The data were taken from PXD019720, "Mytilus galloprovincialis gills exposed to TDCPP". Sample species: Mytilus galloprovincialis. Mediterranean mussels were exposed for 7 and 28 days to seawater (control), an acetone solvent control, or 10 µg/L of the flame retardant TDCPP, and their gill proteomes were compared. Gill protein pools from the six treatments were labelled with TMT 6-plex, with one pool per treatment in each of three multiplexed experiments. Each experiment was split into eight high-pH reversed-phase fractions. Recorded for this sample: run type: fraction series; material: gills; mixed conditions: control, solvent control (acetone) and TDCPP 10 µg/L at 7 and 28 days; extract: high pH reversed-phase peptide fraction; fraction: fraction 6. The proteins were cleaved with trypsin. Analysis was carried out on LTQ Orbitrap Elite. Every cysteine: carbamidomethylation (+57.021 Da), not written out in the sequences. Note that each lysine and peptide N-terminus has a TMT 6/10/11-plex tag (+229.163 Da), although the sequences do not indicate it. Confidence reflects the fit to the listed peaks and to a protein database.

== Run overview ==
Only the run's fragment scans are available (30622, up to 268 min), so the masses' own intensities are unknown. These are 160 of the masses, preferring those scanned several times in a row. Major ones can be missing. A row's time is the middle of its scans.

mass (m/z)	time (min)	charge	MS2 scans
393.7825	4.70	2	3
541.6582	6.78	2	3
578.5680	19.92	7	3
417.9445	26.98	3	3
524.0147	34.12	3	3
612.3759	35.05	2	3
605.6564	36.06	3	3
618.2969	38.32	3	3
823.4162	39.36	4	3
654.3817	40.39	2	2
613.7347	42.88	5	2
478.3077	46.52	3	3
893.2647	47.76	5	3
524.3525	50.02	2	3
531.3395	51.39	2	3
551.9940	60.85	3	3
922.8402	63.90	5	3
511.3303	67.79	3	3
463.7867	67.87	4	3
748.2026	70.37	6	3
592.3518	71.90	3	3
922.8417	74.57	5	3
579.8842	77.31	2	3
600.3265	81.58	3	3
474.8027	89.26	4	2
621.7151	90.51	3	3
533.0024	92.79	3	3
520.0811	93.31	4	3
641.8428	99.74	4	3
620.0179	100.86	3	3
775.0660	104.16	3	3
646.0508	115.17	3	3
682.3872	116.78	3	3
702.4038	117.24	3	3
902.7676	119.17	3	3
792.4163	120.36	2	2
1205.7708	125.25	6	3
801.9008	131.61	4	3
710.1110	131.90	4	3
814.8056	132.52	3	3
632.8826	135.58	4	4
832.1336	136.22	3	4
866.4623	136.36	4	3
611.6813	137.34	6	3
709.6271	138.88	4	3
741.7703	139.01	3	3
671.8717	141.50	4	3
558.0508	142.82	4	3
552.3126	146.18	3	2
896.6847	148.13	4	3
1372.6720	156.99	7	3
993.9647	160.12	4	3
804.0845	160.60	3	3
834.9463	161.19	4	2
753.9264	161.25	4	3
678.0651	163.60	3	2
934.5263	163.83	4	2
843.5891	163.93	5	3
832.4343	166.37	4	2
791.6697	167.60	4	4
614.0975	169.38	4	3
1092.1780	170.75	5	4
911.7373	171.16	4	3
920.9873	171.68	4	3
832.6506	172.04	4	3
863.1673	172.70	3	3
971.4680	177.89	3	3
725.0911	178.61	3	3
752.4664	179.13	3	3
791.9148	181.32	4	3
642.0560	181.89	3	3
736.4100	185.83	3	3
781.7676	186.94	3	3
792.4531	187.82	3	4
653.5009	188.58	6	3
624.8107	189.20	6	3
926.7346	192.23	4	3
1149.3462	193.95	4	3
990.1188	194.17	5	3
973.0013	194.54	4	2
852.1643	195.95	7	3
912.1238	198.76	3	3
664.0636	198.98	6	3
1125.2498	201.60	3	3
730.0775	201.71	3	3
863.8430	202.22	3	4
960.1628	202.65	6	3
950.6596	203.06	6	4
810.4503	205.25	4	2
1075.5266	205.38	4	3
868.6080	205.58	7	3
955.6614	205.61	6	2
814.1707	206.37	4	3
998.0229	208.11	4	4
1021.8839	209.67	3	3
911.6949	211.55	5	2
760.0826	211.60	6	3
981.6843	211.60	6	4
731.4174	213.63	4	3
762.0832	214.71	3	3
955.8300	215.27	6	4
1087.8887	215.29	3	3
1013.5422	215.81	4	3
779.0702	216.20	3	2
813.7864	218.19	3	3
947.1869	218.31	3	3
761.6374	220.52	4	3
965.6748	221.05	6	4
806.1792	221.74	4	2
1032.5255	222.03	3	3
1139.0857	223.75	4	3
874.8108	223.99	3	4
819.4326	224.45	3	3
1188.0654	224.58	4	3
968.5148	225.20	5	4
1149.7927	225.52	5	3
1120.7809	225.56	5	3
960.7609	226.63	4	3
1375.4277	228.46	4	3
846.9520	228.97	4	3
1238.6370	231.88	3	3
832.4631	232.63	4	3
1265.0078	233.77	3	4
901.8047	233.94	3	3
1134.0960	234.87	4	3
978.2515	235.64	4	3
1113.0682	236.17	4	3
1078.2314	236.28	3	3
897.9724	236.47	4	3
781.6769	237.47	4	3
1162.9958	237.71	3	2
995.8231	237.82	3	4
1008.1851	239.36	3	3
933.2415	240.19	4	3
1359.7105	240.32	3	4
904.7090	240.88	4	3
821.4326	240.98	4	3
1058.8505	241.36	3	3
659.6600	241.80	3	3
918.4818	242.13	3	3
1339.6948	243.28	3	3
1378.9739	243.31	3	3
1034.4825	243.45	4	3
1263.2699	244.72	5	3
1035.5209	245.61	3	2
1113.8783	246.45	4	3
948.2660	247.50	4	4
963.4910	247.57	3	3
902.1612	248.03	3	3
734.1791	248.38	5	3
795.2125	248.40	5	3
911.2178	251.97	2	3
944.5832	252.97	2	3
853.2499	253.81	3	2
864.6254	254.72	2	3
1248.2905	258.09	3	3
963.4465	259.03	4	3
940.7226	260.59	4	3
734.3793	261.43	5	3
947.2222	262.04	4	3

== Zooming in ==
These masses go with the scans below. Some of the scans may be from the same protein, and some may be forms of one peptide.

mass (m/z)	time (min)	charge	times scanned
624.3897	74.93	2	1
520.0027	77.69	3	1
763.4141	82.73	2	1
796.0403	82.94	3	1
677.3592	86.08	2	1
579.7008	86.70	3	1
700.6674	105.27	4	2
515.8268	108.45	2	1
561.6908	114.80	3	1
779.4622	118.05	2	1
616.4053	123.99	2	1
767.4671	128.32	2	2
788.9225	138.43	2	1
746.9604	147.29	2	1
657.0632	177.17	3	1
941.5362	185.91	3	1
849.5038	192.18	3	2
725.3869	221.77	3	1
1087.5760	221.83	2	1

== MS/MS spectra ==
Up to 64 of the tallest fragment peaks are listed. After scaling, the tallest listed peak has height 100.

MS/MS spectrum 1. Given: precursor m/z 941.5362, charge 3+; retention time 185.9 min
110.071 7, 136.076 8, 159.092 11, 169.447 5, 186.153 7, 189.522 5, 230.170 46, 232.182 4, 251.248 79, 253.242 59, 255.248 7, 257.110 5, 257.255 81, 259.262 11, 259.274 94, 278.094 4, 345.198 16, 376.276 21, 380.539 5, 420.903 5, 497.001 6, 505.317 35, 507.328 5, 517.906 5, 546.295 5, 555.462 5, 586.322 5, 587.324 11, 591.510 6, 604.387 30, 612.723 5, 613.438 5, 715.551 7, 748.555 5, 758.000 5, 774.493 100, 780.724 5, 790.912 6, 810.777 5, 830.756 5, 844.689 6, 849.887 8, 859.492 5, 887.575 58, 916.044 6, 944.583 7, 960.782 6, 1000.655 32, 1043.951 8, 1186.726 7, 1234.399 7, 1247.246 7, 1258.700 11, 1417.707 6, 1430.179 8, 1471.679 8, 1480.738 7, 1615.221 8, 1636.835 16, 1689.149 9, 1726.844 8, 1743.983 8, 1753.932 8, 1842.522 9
Fragment matches:
* 376.276 = y1 +K
* 505.317 = y2 +E
* 604.387 = y3 +V
* 774.493 = y5 +GI
* 887.575 = y6 +I
* 1000.655 = y7 +I
* 1186.726 = y8 +W
* 345.198 = b1 +D
* 587.324 = b3 +IE
* 944.583 = b4 +K
* 1258.700 = b7 +QEG
* 1636.835 = b10 +YQS
* 136.076 = immonium Y
* 159.092 = immonium W
* 230.170 = tag ion
Rank 1: DIEKQEGYQSWIIGIVEK 99%

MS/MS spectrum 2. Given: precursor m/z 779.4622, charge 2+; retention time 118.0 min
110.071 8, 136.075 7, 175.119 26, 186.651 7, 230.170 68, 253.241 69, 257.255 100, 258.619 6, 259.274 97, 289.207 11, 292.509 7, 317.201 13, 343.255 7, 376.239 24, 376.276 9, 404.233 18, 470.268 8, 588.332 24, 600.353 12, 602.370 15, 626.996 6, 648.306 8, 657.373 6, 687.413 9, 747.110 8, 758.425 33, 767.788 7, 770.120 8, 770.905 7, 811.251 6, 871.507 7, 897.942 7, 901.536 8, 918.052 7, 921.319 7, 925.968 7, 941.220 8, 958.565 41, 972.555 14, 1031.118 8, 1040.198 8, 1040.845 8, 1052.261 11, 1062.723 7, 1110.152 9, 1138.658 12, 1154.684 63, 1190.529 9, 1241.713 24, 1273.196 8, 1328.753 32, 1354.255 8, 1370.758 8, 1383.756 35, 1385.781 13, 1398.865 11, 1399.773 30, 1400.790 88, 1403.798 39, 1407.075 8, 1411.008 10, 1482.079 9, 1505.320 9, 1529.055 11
Fragment matches:
* 175.119 = y1 +R
* 687.413 = y6
* 901.536 = y8 +TL
* 958.565 = y9 +G
* 1154.684 = y11 +PV
* 1241.713 = y12 +S
* 317.201 = b1 +S
* 404.233 = b2 +S
* 600.353 = b4 +PV
* 657.373 = b5 +G
* 758.425 = b6 +T
* 871.507 = b7 +L
* 972.555 = b8 +T
* 470.268 = y4-NH3
* 289.207 = a1
* 376.239 = a2
* 230.170 = tag ion
Rank 1: SSPVGTLTVNVVR 99%

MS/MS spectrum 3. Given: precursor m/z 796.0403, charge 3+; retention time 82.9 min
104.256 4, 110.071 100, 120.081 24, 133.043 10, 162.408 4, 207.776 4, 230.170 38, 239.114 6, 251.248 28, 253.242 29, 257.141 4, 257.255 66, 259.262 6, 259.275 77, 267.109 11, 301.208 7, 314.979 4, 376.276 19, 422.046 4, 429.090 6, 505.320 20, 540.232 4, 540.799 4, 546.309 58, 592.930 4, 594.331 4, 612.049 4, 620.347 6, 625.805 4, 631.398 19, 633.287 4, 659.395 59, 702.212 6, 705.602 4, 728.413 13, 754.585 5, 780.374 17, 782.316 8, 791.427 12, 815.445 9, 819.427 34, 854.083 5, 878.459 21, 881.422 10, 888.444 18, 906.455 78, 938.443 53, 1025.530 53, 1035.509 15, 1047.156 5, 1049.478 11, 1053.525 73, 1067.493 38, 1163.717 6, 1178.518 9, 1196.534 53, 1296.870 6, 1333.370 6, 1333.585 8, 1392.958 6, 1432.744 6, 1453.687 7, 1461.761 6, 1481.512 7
Fragment matches:
* 376.276 = y1 +K
* 505.320 = y2 +E
* 620.347 = y3 +D
* 780.374 = y4 +C
* 881.422 = y5 +T
* 938.443 = y6 +G
* 1067.493 = y7 +E
* 1196.534 = y8 +E
* 1333.585 = y9 +H
* 301.208 = b1 +A
* 546.309 = b4 +STG
* 659.395 = b5 +I
* 819.427 = b6 +C
* 906.455 = b7 +S
* 1053.525 = b8 +F
* 1049.478 = y7-H2O
* 1178.518 = y8-H2O
* 888.444 = b7-H2O
* 1035.509 = b8-H2O
* 631.398 = a5
* 791.427 = a6
* 878.459 = a7
* 1025.530 = a8
* 239.114 = int(HE-CO)
* 267.109 = int(HE)
* 110.071 = immonium H
* 120.081 = immonium F
* 133.043 = immonium C(cam)
* 230.170 = tag ion
Rank 1: ASTGICSFHEEGTCDEK 99%

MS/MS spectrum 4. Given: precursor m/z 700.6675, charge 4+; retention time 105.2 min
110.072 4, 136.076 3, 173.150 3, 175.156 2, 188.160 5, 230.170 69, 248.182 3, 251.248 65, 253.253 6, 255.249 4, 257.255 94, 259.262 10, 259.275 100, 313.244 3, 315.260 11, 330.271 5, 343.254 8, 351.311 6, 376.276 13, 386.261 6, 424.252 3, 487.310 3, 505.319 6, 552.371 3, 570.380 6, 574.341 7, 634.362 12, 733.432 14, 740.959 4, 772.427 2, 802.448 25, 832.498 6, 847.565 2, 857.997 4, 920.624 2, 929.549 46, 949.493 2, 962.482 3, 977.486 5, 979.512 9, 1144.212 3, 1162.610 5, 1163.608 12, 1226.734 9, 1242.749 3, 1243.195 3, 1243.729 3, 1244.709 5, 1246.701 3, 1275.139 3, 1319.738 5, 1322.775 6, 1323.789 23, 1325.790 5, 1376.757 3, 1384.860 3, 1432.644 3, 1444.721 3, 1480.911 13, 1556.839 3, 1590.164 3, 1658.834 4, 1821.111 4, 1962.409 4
Fragment matches:
* 376.276 = y1 +K
* 505.319 = y2 +E
* 634.362 = y3 +E
* 733.432 = y4 +V
* 832.498 = y5 +V
* 929.549 = y6 +P
* 1480.911 = y9 +PPK
* 740.959 = y9^2
* 343.254 = b1 +I
* 487.310 = b3 +GS
* 574.341 = b4 +S
* 802.448 = b6 +ID
* 962.482 = b7 +C
* 1319.738 = b8 +K
* 315.260 = a1
* 552.371 = int(KPP)
* 847.565 = int(PPKPVV)
* 230.170 = tag ion
Rank 1: IGSSIDCKPPKPVVEEK 99%

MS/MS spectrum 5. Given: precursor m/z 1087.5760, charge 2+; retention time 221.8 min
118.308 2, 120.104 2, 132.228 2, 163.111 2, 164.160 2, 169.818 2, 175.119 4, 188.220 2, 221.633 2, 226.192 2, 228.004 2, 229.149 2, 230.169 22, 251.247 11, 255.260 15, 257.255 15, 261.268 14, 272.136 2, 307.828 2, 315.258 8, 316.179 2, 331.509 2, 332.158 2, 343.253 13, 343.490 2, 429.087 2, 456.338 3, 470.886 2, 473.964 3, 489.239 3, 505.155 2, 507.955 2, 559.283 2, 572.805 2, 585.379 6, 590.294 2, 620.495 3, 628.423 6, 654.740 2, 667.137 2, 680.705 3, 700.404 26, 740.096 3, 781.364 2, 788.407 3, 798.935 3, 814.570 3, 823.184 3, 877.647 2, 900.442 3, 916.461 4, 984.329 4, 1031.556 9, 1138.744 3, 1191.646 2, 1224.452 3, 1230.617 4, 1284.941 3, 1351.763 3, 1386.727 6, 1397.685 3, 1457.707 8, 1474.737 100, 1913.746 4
Fragment matches:
* 175.119 = y1 +R
* 489.239 = y4 +AEN
* 788.407 = y6 +WL
* 916.461 = y7 +Q
* 1230.617 = y10 +SLN
* 1474.737 = y12 +PF
* 343.253 = b1 +L
* 456.338 = b2 +L
* 585.379 = b3 +E
* 700.404 = b4 +D
* 1031.556 = b7 +PFS
* 272.136 = y2-NH3
* 1457.707 = y12-NH3
* 315.258 = a1
* 332.158 = int(PFS)
* 559.283 = int(PFSLN)
* 230.169 = tag ion
Rank 1: LLEDPFSLNQWLAENR 99%

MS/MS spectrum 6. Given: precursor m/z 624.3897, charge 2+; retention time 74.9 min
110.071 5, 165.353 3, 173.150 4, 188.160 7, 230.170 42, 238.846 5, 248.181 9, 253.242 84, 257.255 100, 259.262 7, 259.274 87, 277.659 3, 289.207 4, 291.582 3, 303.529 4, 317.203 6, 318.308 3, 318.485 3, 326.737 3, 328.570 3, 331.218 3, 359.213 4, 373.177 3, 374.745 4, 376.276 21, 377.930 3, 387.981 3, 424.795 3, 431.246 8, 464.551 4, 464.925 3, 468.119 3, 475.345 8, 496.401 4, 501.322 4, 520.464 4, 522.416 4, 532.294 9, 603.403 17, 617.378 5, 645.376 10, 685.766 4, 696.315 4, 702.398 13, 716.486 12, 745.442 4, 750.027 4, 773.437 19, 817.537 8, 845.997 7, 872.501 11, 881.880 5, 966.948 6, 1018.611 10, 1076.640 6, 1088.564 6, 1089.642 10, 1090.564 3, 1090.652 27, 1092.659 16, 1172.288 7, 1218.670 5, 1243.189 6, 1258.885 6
Fragment matches:
* 376.276 = y1 +K
* 475.345 = y2 +V
* 603.403 = y4 +GA
* 716.486 = y5 +L
* 817.537 = y6 +T
* 317.203 = b1 +S
* 431.246 = b2 +N
* 532.294 = b3 +T
* 645.376 = b4 +L
* 702.398 = b5 +G
* 773.437 = b6 +A
* 872.501 = b7 +V
* 289.207 = a1
* 617.378 = a4
* 745.442 = a6
* 230.170 = tag ion
Rank 1: SNTLGAVK 99%

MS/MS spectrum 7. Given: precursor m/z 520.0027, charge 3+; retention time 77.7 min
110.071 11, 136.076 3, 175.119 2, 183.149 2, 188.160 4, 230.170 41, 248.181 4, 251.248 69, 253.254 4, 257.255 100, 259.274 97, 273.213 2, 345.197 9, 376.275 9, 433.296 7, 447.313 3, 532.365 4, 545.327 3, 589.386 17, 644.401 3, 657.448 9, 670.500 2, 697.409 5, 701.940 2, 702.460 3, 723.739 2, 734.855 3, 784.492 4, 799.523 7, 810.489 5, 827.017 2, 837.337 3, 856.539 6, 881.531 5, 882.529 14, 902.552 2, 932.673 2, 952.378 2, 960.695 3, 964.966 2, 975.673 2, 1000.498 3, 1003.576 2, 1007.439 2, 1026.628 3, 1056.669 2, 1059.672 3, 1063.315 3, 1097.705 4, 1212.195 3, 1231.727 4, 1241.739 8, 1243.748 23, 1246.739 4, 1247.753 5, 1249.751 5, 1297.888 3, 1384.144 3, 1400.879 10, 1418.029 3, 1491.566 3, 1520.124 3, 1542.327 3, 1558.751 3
Fragment matches:
* 376.275 = y1 +K
* 433.296 = y2 +G
* 532.365 = y3 +V
* 589.386 = y4 +G
* 799.523 = y6 +PI
* 345.197 = b1 +D
* 702.460 = b2 +K
* 1026.628 = b6
* 230.170 = tag ion
Rank 1: DKGPIGVGK 90%

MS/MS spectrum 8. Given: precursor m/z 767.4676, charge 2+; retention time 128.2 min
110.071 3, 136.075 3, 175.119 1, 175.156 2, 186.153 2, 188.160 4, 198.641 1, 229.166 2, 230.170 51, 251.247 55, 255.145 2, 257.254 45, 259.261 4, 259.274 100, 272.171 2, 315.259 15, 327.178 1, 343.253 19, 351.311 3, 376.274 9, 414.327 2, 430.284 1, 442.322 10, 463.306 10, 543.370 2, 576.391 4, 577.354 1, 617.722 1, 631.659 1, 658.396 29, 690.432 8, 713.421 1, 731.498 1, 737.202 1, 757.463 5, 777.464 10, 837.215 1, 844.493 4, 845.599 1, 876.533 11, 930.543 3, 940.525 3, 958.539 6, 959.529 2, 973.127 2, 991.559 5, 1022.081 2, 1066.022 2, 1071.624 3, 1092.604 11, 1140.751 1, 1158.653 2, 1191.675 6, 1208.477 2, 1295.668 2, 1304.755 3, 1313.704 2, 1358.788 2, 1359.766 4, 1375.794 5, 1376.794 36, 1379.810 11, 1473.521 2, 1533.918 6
Fragment matches:
* 376.274 = y1 +K
* 463.306 = y2 +S
* 576.391 = y3 +L
* 690.432 = y4 +N
* 777.464 = y5 +S
* 876.533 = y6 +V
* 991.559 = y7 +D
* 1092.604 = y8 +T
* 1191.675 = y9 +V
* 343.253 = b1 +L
* 442.322 = b2 +V
* 543.370 = b3 +T
* 658.396 = b4 +D
* 757.463 = b5 +V
* 844.493 = b6 +S
* 958.539 = b7 +N
* 1071.624 = b8 +L
* 1158.653 = b9 +S
* 940.525 = b7-H2O
* 315.259 = a1
* 414.327 = a2
* 930.543 = a7
* 1533.918 = precursor
* 230.170 = tag ion
Rank 1: LVTDVSNLSK 99%

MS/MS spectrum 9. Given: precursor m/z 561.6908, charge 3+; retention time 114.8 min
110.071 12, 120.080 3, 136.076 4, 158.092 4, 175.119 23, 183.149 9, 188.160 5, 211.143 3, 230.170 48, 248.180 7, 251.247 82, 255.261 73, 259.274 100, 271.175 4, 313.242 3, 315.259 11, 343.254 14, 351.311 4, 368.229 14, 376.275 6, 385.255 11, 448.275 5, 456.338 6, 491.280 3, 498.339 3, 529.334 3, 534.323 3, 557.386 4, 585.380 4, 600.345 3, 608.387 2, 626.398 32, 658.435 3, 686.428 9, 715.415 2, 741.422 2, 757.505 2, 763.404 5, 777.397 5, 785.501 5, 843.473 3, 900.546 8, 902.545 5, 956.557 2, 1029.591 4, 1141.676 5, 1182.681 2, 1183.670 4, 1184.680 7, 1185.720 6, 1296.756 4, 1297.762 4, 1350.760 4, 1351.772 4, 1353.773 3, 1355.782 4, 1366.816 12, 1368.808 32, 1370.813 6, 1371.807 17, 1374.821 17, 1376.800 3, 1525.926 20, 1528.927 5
Fragment matches:
* 175.119 = y1 +R
* 385.255 = y3 +PI
* 498.339 = y4 +L
* 626.398 = y5 +Q
* 741.422 = y6 +D
* 343.254 = b1 +I
* 456.338 = b2 +I
* 585.380 = b3 +E
* 529.334 = b5^2 +KD
* 1185.720 = b6 +Q
* 158.092 = y1-NH3
* 271.175 = y2-NH3
* 368.229 = y3-NH3
* 315.259 = a1
* 557.386 = a3
* 230.170 = tag ion
Rank 1: IIEKDQLPIR 99%

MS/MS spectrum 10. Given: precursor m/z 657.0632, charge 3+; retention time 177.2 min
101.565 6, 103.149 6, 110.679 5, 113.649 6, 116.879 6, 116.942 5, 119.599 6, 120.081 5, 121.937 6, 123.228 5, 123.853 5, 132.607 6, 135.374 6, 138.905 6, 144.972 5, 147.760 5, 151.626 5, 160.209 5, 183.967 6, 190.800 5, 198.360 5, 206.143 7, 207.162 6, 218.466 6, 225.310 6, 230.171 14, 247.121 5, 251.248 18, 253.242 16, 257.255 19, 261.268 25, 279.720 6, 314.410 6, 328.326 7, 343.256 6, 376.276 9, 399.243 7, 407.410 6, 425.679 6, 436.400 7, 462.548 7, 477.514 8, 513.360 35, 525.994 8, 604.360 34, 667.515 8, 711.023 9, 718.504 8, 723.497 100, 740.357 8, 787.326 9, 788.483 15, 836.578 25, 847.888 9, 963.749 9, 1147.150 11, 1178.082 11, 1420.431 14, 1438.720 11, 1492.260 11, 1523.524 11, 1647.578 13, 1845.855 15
Fragment matches:
* 376.276 = y1 +K
* 604.360 = y3 +NN
* 788.483 = y5 +AI
* 343.256 = b1 +L
* 513.360 = b3 +LG
* 723.497 = b5 +PL
* 836.578 = b6 +L
* 230.171 = tag ion
Rank 1: LLGPLLESEAINNK 99%

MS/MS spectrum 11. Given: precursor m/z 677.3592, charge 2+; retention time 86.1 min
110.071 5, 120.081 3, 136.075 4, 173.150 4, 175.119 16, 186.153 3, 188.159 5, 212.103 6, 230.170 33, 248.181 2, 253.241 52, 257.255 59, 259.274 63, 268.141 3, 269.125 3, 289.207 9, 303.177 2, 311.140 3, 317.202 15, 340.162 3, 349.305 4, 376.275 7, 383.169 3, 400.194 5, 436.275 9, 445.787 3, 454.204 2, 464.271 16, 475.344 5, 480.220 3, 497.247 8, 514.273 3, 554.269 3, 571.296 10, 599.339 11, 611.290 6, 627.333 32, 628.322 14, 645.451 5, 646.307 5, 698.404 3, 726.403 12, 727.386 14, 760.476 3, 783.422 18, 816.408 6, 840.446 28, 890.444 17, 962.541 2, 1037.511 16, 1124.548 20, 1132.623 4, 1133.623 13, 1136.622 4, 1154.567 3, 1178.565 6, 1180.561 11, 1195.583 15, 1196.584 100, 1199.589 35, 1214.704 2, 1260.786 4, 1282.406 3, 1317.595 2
Fragment matches:
* 175.119 = y1 +R
* 303.177 = y2 +Q
* 514.273 = y4 +PN
* 571.296 = y5 +G
* 628.322 = y6 +G
* 727.386 = y7 +V
* 890.444 = y8 +Y
* 1037.511 = y9 +F
* 317.202 = b1 +S
* 464.271 = b2 +F
* 627.333 = b3 +Y
* 726.403 = b4 +V
* 783.422 = b5 +G
* 840.446 = b6 +G
* 400.194 = y3-NH3
* 497.247 = y4-NH3
* 554.269 = y5-NH3
* 611.290 = y6-NH3
* 289.207 = a1
* 436.275 = a2
* 599.339 = a3
* 698.404 = a4
* 212.103 = int(GGP)
* 269.125 = int(GPN)
* 340.162 = int(PNQ)
* 120.081 = immonium F
* 136.075 = immonium Y
* 230.170 = tag ion
Rank 1: SFYVGGPNQR 99%

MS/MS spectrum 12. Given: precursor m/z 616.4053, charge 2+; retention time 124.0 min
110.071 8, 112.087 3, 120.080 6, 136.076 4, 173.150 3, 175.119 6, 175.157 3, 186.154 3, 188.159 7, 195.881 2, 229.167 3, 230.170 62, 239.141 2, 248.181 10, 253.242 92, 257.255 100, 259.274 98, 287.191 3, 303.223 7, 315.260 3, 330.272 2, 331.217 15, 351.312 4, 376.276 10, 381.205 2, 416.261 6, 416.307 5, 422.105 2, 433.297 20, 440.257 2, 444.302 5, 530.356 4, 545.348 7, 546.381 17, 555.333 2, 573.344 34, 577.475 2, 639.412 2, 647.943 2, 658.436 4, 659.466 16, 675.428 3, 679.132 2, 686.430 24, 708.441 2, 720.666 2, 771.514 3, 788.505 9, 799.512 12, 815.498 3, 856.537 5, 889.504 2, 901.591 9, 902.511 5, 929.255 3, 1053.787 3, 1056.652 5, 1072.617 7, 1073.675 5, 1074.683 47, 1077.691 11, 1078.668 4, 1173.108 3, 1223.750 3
Fragment matches:
* 376.276 = y1 +K
* 433.297 = y2 +G
* 546.381 = y3 +I
* 659.466 = y4 +L
* 788.505 = y5 +E
* 901.591 = y6 +I
* 331.217 = b1 +T
* 444.302 = b2 +I
* 573.344 = b3 +E
* 686.430 = b4 +L
* 799.512 = b5 +I
* 856.537 = b6 +G
* 555.333 = b3-H2O
* 303.223 = a1
* 416.307 = a2
* 545.348 = a3
* 658.436 = a4
* 771.514 = a5
* 230.170 = tag ion
Rank 1: TIELIGK 95%

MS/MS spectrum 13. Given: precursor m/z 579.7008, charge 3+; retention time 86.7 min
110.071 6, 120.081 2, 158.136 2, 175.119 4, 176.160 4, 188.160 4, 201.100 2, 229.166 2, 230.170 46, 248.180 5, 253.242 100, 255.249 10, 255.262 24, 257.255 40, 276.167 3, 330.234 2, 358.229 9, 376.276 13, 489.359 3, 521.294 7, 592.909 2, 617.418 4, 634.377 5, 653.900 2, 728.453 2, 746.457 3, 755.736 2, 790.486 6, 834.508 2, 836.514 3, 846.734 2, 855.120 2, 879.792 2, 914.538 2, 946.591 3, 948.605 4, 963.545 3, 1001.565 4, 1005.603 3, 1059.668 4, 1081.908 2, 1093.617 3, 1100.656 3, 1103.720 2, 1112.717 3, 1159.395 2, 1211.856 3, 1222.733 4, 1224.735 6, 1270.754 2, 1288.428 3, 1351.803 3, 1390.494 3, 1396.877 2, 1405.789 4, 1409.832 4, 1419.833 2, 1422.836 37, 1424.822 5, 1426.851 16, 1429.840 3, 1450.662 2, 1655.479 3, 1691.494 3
Fragment matches:
* 376.276 = y1 +K
* 489.359 = y2 +I
* 617.418 = y3 +Q
* 746.457 = y4 +E
* 1103.720 = y5 +K
* 358.229 = b1 +Q
* 521.294 = b2 +Y
* 634.377 = b3 +I
* 728.453 = y4-H2O
* 330.234 = a1
* 230.170 = tag ion
Rank 1: QYIKEQIK 90%

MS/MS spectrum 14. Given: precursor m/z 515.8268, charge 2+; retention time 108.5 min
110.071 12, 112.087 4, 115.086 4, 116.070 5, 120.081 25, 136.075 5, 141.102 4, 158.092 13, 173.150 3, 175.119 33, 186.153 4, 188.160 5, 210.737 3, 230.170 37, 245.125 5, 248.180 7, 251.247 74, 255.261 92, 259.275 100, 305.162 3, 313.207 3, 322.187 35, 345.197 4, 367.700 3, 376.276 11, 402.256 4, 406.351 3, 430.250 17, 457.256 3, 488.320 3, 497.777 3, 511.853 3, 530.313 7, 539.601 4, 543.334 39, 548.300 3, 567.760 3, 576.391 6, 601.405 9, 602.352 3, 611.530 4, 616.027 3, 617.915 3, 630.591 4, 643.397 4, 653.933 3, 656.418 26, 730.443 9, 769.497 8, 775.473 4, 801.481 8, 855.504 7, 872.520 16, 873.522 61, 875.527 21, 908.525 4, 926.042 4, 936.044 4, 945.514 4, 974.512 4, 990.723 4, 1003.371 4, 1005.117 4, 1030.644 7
Fragment matches:
* 175.119 = y1 +R
* 488.320 = y4 +LLS
* 601.405 = y5 +L
* 730.443 = y6 +E
* 430.250 = b2 +AE
* 543.334 = b3 +L
* 656.418 = b4 +L
* 769.497 = b5 +L
* 158.092 = y1-NH3
* 245.125 = y2-NH3
* 402.256 = a2
* 1030.644 = precursor
* 112.087 = immonium R-NH3
* 230.170 = tag ion
Rank 1: AELLLSR 95%

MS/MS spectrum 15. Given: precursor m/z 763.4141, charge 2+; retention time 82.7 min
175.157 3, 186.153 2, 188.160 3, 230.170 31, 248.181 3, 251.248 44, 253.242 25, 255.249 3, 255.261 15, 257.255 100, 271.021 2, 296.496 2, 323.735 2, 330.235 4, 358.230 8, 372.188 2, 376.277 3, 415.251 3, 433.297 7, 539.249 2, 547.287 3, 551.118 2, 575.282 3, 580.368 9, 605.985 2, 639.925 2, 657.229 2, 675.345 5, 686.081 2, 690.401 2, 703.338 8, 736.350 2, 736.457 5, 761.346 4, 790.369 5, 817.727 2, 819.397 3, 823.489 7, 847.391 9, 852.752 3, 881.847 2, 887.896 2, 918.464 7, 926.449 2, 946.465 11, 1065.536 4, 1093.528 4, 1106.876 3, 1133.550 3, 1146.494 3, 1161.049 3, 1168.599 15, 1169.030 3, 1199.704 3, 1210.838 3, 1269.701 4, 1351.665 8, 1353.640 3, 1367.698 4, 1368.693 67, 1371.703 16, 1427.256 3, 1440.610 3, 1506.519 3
Fragment matches:
* 376.277 = y1 +K
* 433.297 = y2 +G
* 580.368 = y3 +F
* 736.457 = y5 +GV
* 823.489 = y6 +S
* 1168.599 = y9 +GCQ
* 358.230 = b1 +Q
* 415.251 = b2 +G
* 575.282 = b3 +C
* 703.338 = b4 +Q
* 790.369 = b5 +S
* 847.391 = b6 +G
* 946.465 = b7 +V
* 1093.528 = b8 +F
* 330.235 = a1
* 547.287 = a3
* 675.345 = a4
* 819.397 = a6
* 918.464 = a7
* 1065.536 = a8
* 230.170 = tag ion
Rank 1: QGCQSGVFGK 99%

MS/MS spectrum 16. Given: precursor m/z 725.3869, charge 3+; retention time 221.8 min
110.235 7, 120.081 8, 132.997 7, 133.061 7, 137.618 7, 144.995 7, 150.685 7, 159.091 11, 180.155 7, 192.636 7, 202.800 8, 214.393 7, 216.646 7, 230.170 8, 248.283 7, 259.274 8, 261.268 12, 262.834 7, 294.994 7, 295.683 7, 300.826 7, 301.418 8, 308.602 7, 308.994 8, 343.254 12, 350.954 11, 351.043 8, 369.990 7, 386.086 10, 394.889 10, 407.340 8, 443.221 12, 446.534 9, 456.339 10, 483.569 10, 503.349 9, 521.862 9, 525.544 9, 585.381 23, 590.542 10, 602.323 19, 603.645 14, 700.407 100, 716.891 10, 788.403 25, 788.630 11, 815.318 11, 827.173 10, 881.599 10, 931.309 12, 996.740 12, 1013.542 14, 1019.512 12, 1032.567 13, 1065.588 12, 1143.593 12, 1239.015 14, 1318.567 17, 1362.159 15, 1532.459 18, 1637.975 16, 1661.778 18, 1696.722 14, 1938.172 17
Same neutral mass as scan 5, in a different charge state and at about the same time. Recurring here: scan 5's b1, b2, b3, b4 and y6.
Fragment matches:
* 602.323 = y5
* 788.403 = y6 +W
* 1143.593 = y9 +LNQ
* 343.254 = b1 +L
* 456.339 = b2 +L
* 585.381 = b3 +E
* 700.407 = b4 +D
* 1013.542 = b7-H2O
* 443.221 = int(SLNQ)
* 120.081 = immonium F
* 159.091 = immonium W
* 230.170 = tag ion
Rank 1: LLEDPFSLNQWLAENR 90%

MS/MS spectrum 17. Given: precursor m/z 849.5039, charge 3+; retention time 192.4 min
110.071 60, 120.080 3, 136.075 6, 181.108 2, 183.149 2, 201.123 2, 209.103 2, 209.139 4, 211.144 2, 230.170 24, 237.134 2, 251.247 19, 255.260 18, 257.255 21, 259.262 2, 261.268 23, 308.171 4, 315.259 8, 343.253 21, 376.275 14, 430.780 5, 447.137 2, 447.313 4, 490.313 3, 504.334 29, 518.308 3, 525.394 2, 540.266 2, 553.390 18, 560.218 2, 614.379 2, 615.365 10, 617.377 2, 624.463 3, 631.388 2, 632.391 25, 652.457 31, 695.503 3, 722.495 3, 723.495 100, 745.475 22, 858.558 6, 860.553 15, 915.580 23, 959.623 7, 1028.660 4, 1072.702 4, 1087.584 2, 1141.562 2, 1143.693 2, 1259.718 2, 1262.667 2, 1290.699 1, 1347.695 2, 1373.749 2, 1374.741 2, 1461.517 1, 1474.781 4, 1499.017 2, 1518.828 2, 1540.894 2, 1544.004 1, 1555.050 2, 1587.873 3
Fragment matches:
* 376.275 = y1 +K
* 447.313 = y2 +A
* 504.334 = y3 +G
* 632.391 = y4 +Q
* 745.475 = y5 +L
* 858.558 = y6 +L
* 915.580 = y7 +G
* 1028.660 = y8 +I
* 1143.693 = y9 +D
* 1373.749 = y11 +DD
* 1474.781 = y12 +T
* 1587.873 = y13 +I
* 343.253 = b1 +I
* 553.390 = b3 +PL
* 652.457 = b4 +V
* 723.495 = b5 +A
* 860.553 = b6 +H
* 430.780 = b6^2
* 959.623 = b7 +V
* 1072.702 = b8 +I
* 1518.828 = b12
* 614.379 = y4-H2O
* 615.365 = y4-NH3
* 315.259 = a1
* 525.394 = a3
* 624.463 = a4
* 695.503 = a5
* 181.108 = int(AH-CO)
* 183.149 = int(PL-CO)
* 209.103 = int(AH)
* 209.139 = int(HV-CO)
* 211.144 = int(PL)
* 237.134 = int(HV)
* 308.171 = int(VAH)
* 447.137 = int(TDDD)
* 518.308 = int(PLVAH)
* 617.377 = int(PLVAHV)
* 110.071 = immonium H
* 230.170 = tag ion
* 1374.741 = y11 isotope
Rank 1: IPLVAHVITDDDIGLLQGAK 99%

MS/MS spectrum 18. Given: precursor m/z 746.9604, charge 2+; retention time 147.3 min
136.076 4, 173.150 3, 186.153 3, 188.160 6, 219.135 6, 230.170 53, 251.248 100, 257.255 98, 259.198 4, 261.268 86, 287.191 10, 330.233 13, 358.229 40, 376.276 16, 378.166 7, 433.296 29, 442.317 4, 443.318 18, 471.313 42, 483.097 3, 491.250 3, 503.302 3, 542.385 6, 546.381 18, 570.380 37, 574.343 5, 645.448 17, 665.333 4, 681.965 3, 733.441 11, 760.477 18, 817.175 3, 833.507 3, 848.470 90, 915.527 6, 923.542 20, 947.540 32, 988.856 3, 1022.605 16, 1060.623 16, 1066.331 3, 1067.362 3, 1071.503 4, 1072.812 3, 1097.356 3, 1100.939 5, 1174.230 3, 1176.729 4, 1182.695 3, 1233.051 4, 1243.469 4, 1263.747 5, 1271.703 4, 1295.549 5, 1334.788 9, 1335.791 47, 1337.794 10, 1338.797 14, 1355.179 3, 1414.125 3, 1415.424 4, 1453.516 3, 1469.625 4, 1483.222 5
Fragment matches:
* 376.276 = y1 +K
* 433.296 = y2 +G
* 546.381 = y3 +I
* 645.448 = y4 +V
* 760.477 = y5 +D
* 923.542 = y6 +Y
* 1022.605 = y7 +V
* 287.191 = b1 +G
* 358.229 = b2 +A
* 471.313 = b3 +I
* 570.380 = b4 +V
* 733.441 = b5 +Y
* 848.470 = b6 +D
* 947.540 = b7 +V
* 1060.623 = b8 +I
* 259.198 = a1
* 330.233 = a2
* 443.318 = a3
* 542.385 = a4
* 378.166 = int(VYD)
* 491.250 = int(IVYD)
* 136.076 = immonium Y
* 230.170 = tag ion
Rank 1: GAIVYDVIGK 99%

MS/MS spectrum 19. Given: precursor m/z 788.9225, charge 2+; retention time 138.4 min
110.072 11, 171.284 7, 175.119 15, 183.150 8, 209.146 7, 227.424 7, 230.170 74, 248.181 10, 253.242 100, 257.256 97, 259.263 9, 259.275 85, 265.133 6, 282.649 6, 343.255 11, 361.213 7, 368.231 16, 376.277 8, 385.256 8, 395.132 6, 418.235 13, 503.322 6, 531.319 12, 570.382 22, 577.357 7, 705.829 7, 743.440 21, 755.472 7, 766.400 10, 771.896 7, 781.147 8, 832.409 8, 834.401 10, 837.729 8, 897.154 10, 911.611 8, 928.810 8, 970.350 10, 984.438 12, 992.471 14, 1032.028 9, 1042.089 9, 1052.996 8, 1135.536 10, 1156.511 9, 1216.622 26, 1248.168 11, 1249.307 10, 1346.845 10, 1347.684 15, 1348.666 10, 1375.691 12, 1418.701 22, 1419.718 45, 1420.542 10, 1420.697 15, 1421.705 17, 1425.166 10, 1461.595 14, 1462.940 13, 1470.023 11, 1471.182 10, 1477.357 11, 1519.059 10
Fragment matches:
* 175.119 = y1 +R
* 385.256 = y3 +PL
* 743.440 = y7
* 1216.622 = y12
* 361.213 = b1 +M
* 418.235 = b2 +G
* 531.319 = b3 +I
* 834.401 = b6 +GMD
* 992.471 = b8 +AS
* 368.231 = y3-NH3
* 503.322 = a3
* 230.170 = tag ion
Rank 1: MGIGMDASVTPLR 90%

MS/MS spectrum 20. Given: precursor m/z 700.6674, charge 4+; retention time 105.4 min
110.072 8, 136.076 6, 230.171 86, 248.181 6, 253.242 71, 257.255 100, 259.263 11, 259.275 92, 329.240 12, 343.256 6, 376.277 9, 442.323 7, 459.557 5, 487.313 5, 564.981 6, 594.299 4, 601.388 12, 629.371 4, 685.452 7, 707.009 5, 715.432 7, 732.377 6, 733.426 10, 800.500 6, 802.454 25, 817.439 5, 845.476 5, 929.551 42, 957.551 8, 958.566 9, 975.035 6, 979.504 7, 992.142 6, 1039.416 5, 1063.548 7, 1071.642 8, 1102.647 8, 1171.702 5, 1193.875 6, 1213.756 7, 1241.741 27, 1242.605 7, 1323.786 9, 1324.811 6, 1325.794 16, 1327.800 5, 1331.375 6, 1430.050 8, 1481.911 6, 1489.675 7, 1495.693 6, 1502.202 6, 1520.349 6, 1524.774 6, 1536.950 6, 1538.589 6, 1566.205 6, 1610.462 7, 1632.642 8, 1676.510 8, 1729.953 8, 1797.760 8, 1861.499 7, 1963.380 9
Same precursor as scan 4 and at about the same time. The peaks in common include scan 4's b1, b3, b6, y1, y4 and y6.
Fragment matches:
* 376.277 = y1 +K
* 733.426 = y4 +VEE
* 929.551 = y6 +PV
* 343.256 = b1 +I
* 487.313 = b3 +GS
* 802.454 = b6 +SID
* 715.432 = y4-H2O
* 230.171 = tag ion
Rank 1: IGSSIDCKPPKPVVEEK 90%

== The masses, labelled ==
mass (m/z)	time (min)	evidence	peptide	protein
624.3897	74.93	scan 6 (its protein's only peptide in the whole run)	SNTLGAVK	inositol-phosphate phosphatase (A0A8B6HK39) (rests on one peptide)
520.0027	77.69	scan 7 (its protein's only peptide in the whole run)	DKGPIGVGK	Rho GTPase-activating protein 5 (A0A8B6EHE7) (rests on one peptide)
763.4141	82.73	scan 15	QGCQSGVFGK	H-type lectin domain-containing protein (A0A8B6G3S5)
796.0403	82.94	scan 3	ASTGICSFHEEGTCDEK	Fibrillin 1 (A0A8B6FCU4)
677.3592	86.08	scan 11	SFYVGGPNQR	3-hydroxyanthranilate 3,4-dioxygenase (A0A8B6H4A0)
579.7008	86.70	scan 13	QYIKEQIK	H-type lectin domain-containing protein (A0A8B6G3S5)
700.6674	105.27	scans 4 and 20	IGSSIDCKPPKPVVEEK	Maestro heat-like repeat-containing protein family member 1 (A0A8B6GHN6)
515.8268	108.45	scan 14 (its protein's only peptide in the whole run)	AELLLSR	Programmed cell death protein 4 (A0A8B6GZ77) (rests on one peptide)
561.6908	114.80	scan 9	IIEKDQLPIR	Fibrillin 1 (A0A8B6FCU4)
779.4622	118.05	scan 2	SSPVGTLTVNVVR	Protocadherin Fat 4 (A0A8B6C553)
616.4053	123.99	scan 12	TIELIGK	Maestro heat-like repeat-containing protein family member 1 (A0A8B6GHN6)
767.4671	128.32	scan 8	LVTDVSNLSK	H-type lectin domain-containing protein (A0A8B6G3S5)
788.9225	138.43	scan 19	MGIGMDASVTPLR	Selenide, water dikinase (A0A8B6EP28)
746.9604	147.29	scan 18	GAIVYDVIGK	Protocadherin Fat 4 (A0A8B6C553)
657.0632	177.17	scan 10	LLGPLLESEAINNK	Maestro heat-like repeat-containing protein family member 1 (A0A8B6GHN6)
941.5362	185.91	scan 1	DIEKQEGYQSWIIGIVEK	Selenide, water dikinase (A0A8B6EP28)
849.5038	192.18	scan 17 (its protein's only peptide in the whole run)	IPLVAHVITDDDIGLLQGAK	Cilia- and flagella-associated protein 69 ARM repeats domain-containing protein (A0A8B6CFP4) (rests on one peptide)
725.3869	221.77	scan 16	LLEDPFSLNQWLAENR	3-hydroxyanthranilate 3,4-dioxygenase (A0A8B6H4A0)
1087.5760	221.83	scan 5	LLEDPFSLNQWLAENR	3-hydroxyanthranilate 3,4-dioxygenase (A0A8B6H4A0)

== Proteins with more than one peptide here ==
- Scans 1 and 19: 2 peptides of Selenide, water dikinase (MGAL_10B046055, A0A8B6EP28). These scans cover residues 7-19 and 282-299 of its 325 residues.
- Scans 2 and 18: 2 peptides of Protocadherin Fat 4 (MGAL_10B050667, A0A8B6C553). These scans cover residues 123-135 and 804-813 of its 2999 residues.
- Scans 3 and 9: 2 peptides of Fibrillin 1 (MGAL_10B052405, A0A8B6FCU4). These scans cover residues 153-169 and 515-524 of its 641 residues.
- Scans 4, 10, 12 and 20: 3 peptides of Maestro heat-like repeat-containing protein family member 1 (MGAL_10B034586, A0A8B6GHN6). These scans cover residues 408-414, 853-869 and 1150-1163 of its 1270 residues.
- Scans 5, 11 and 16: 2 peptides of 3-hydroxyanthranilate 3,4-dioxygenase (MGAL_10B064668, A0A8B6H4A0). These scans cover residues 49-58 and 168-183 of its 285 residues.
- Scans 8, 13 and 15: 3 peptides of H-type lectin domain-containing protein (MGAL_10B047579, A0A8B6G3S5). These scans cover residues 47-54, 61-70 and 113-122 of its 153 residues.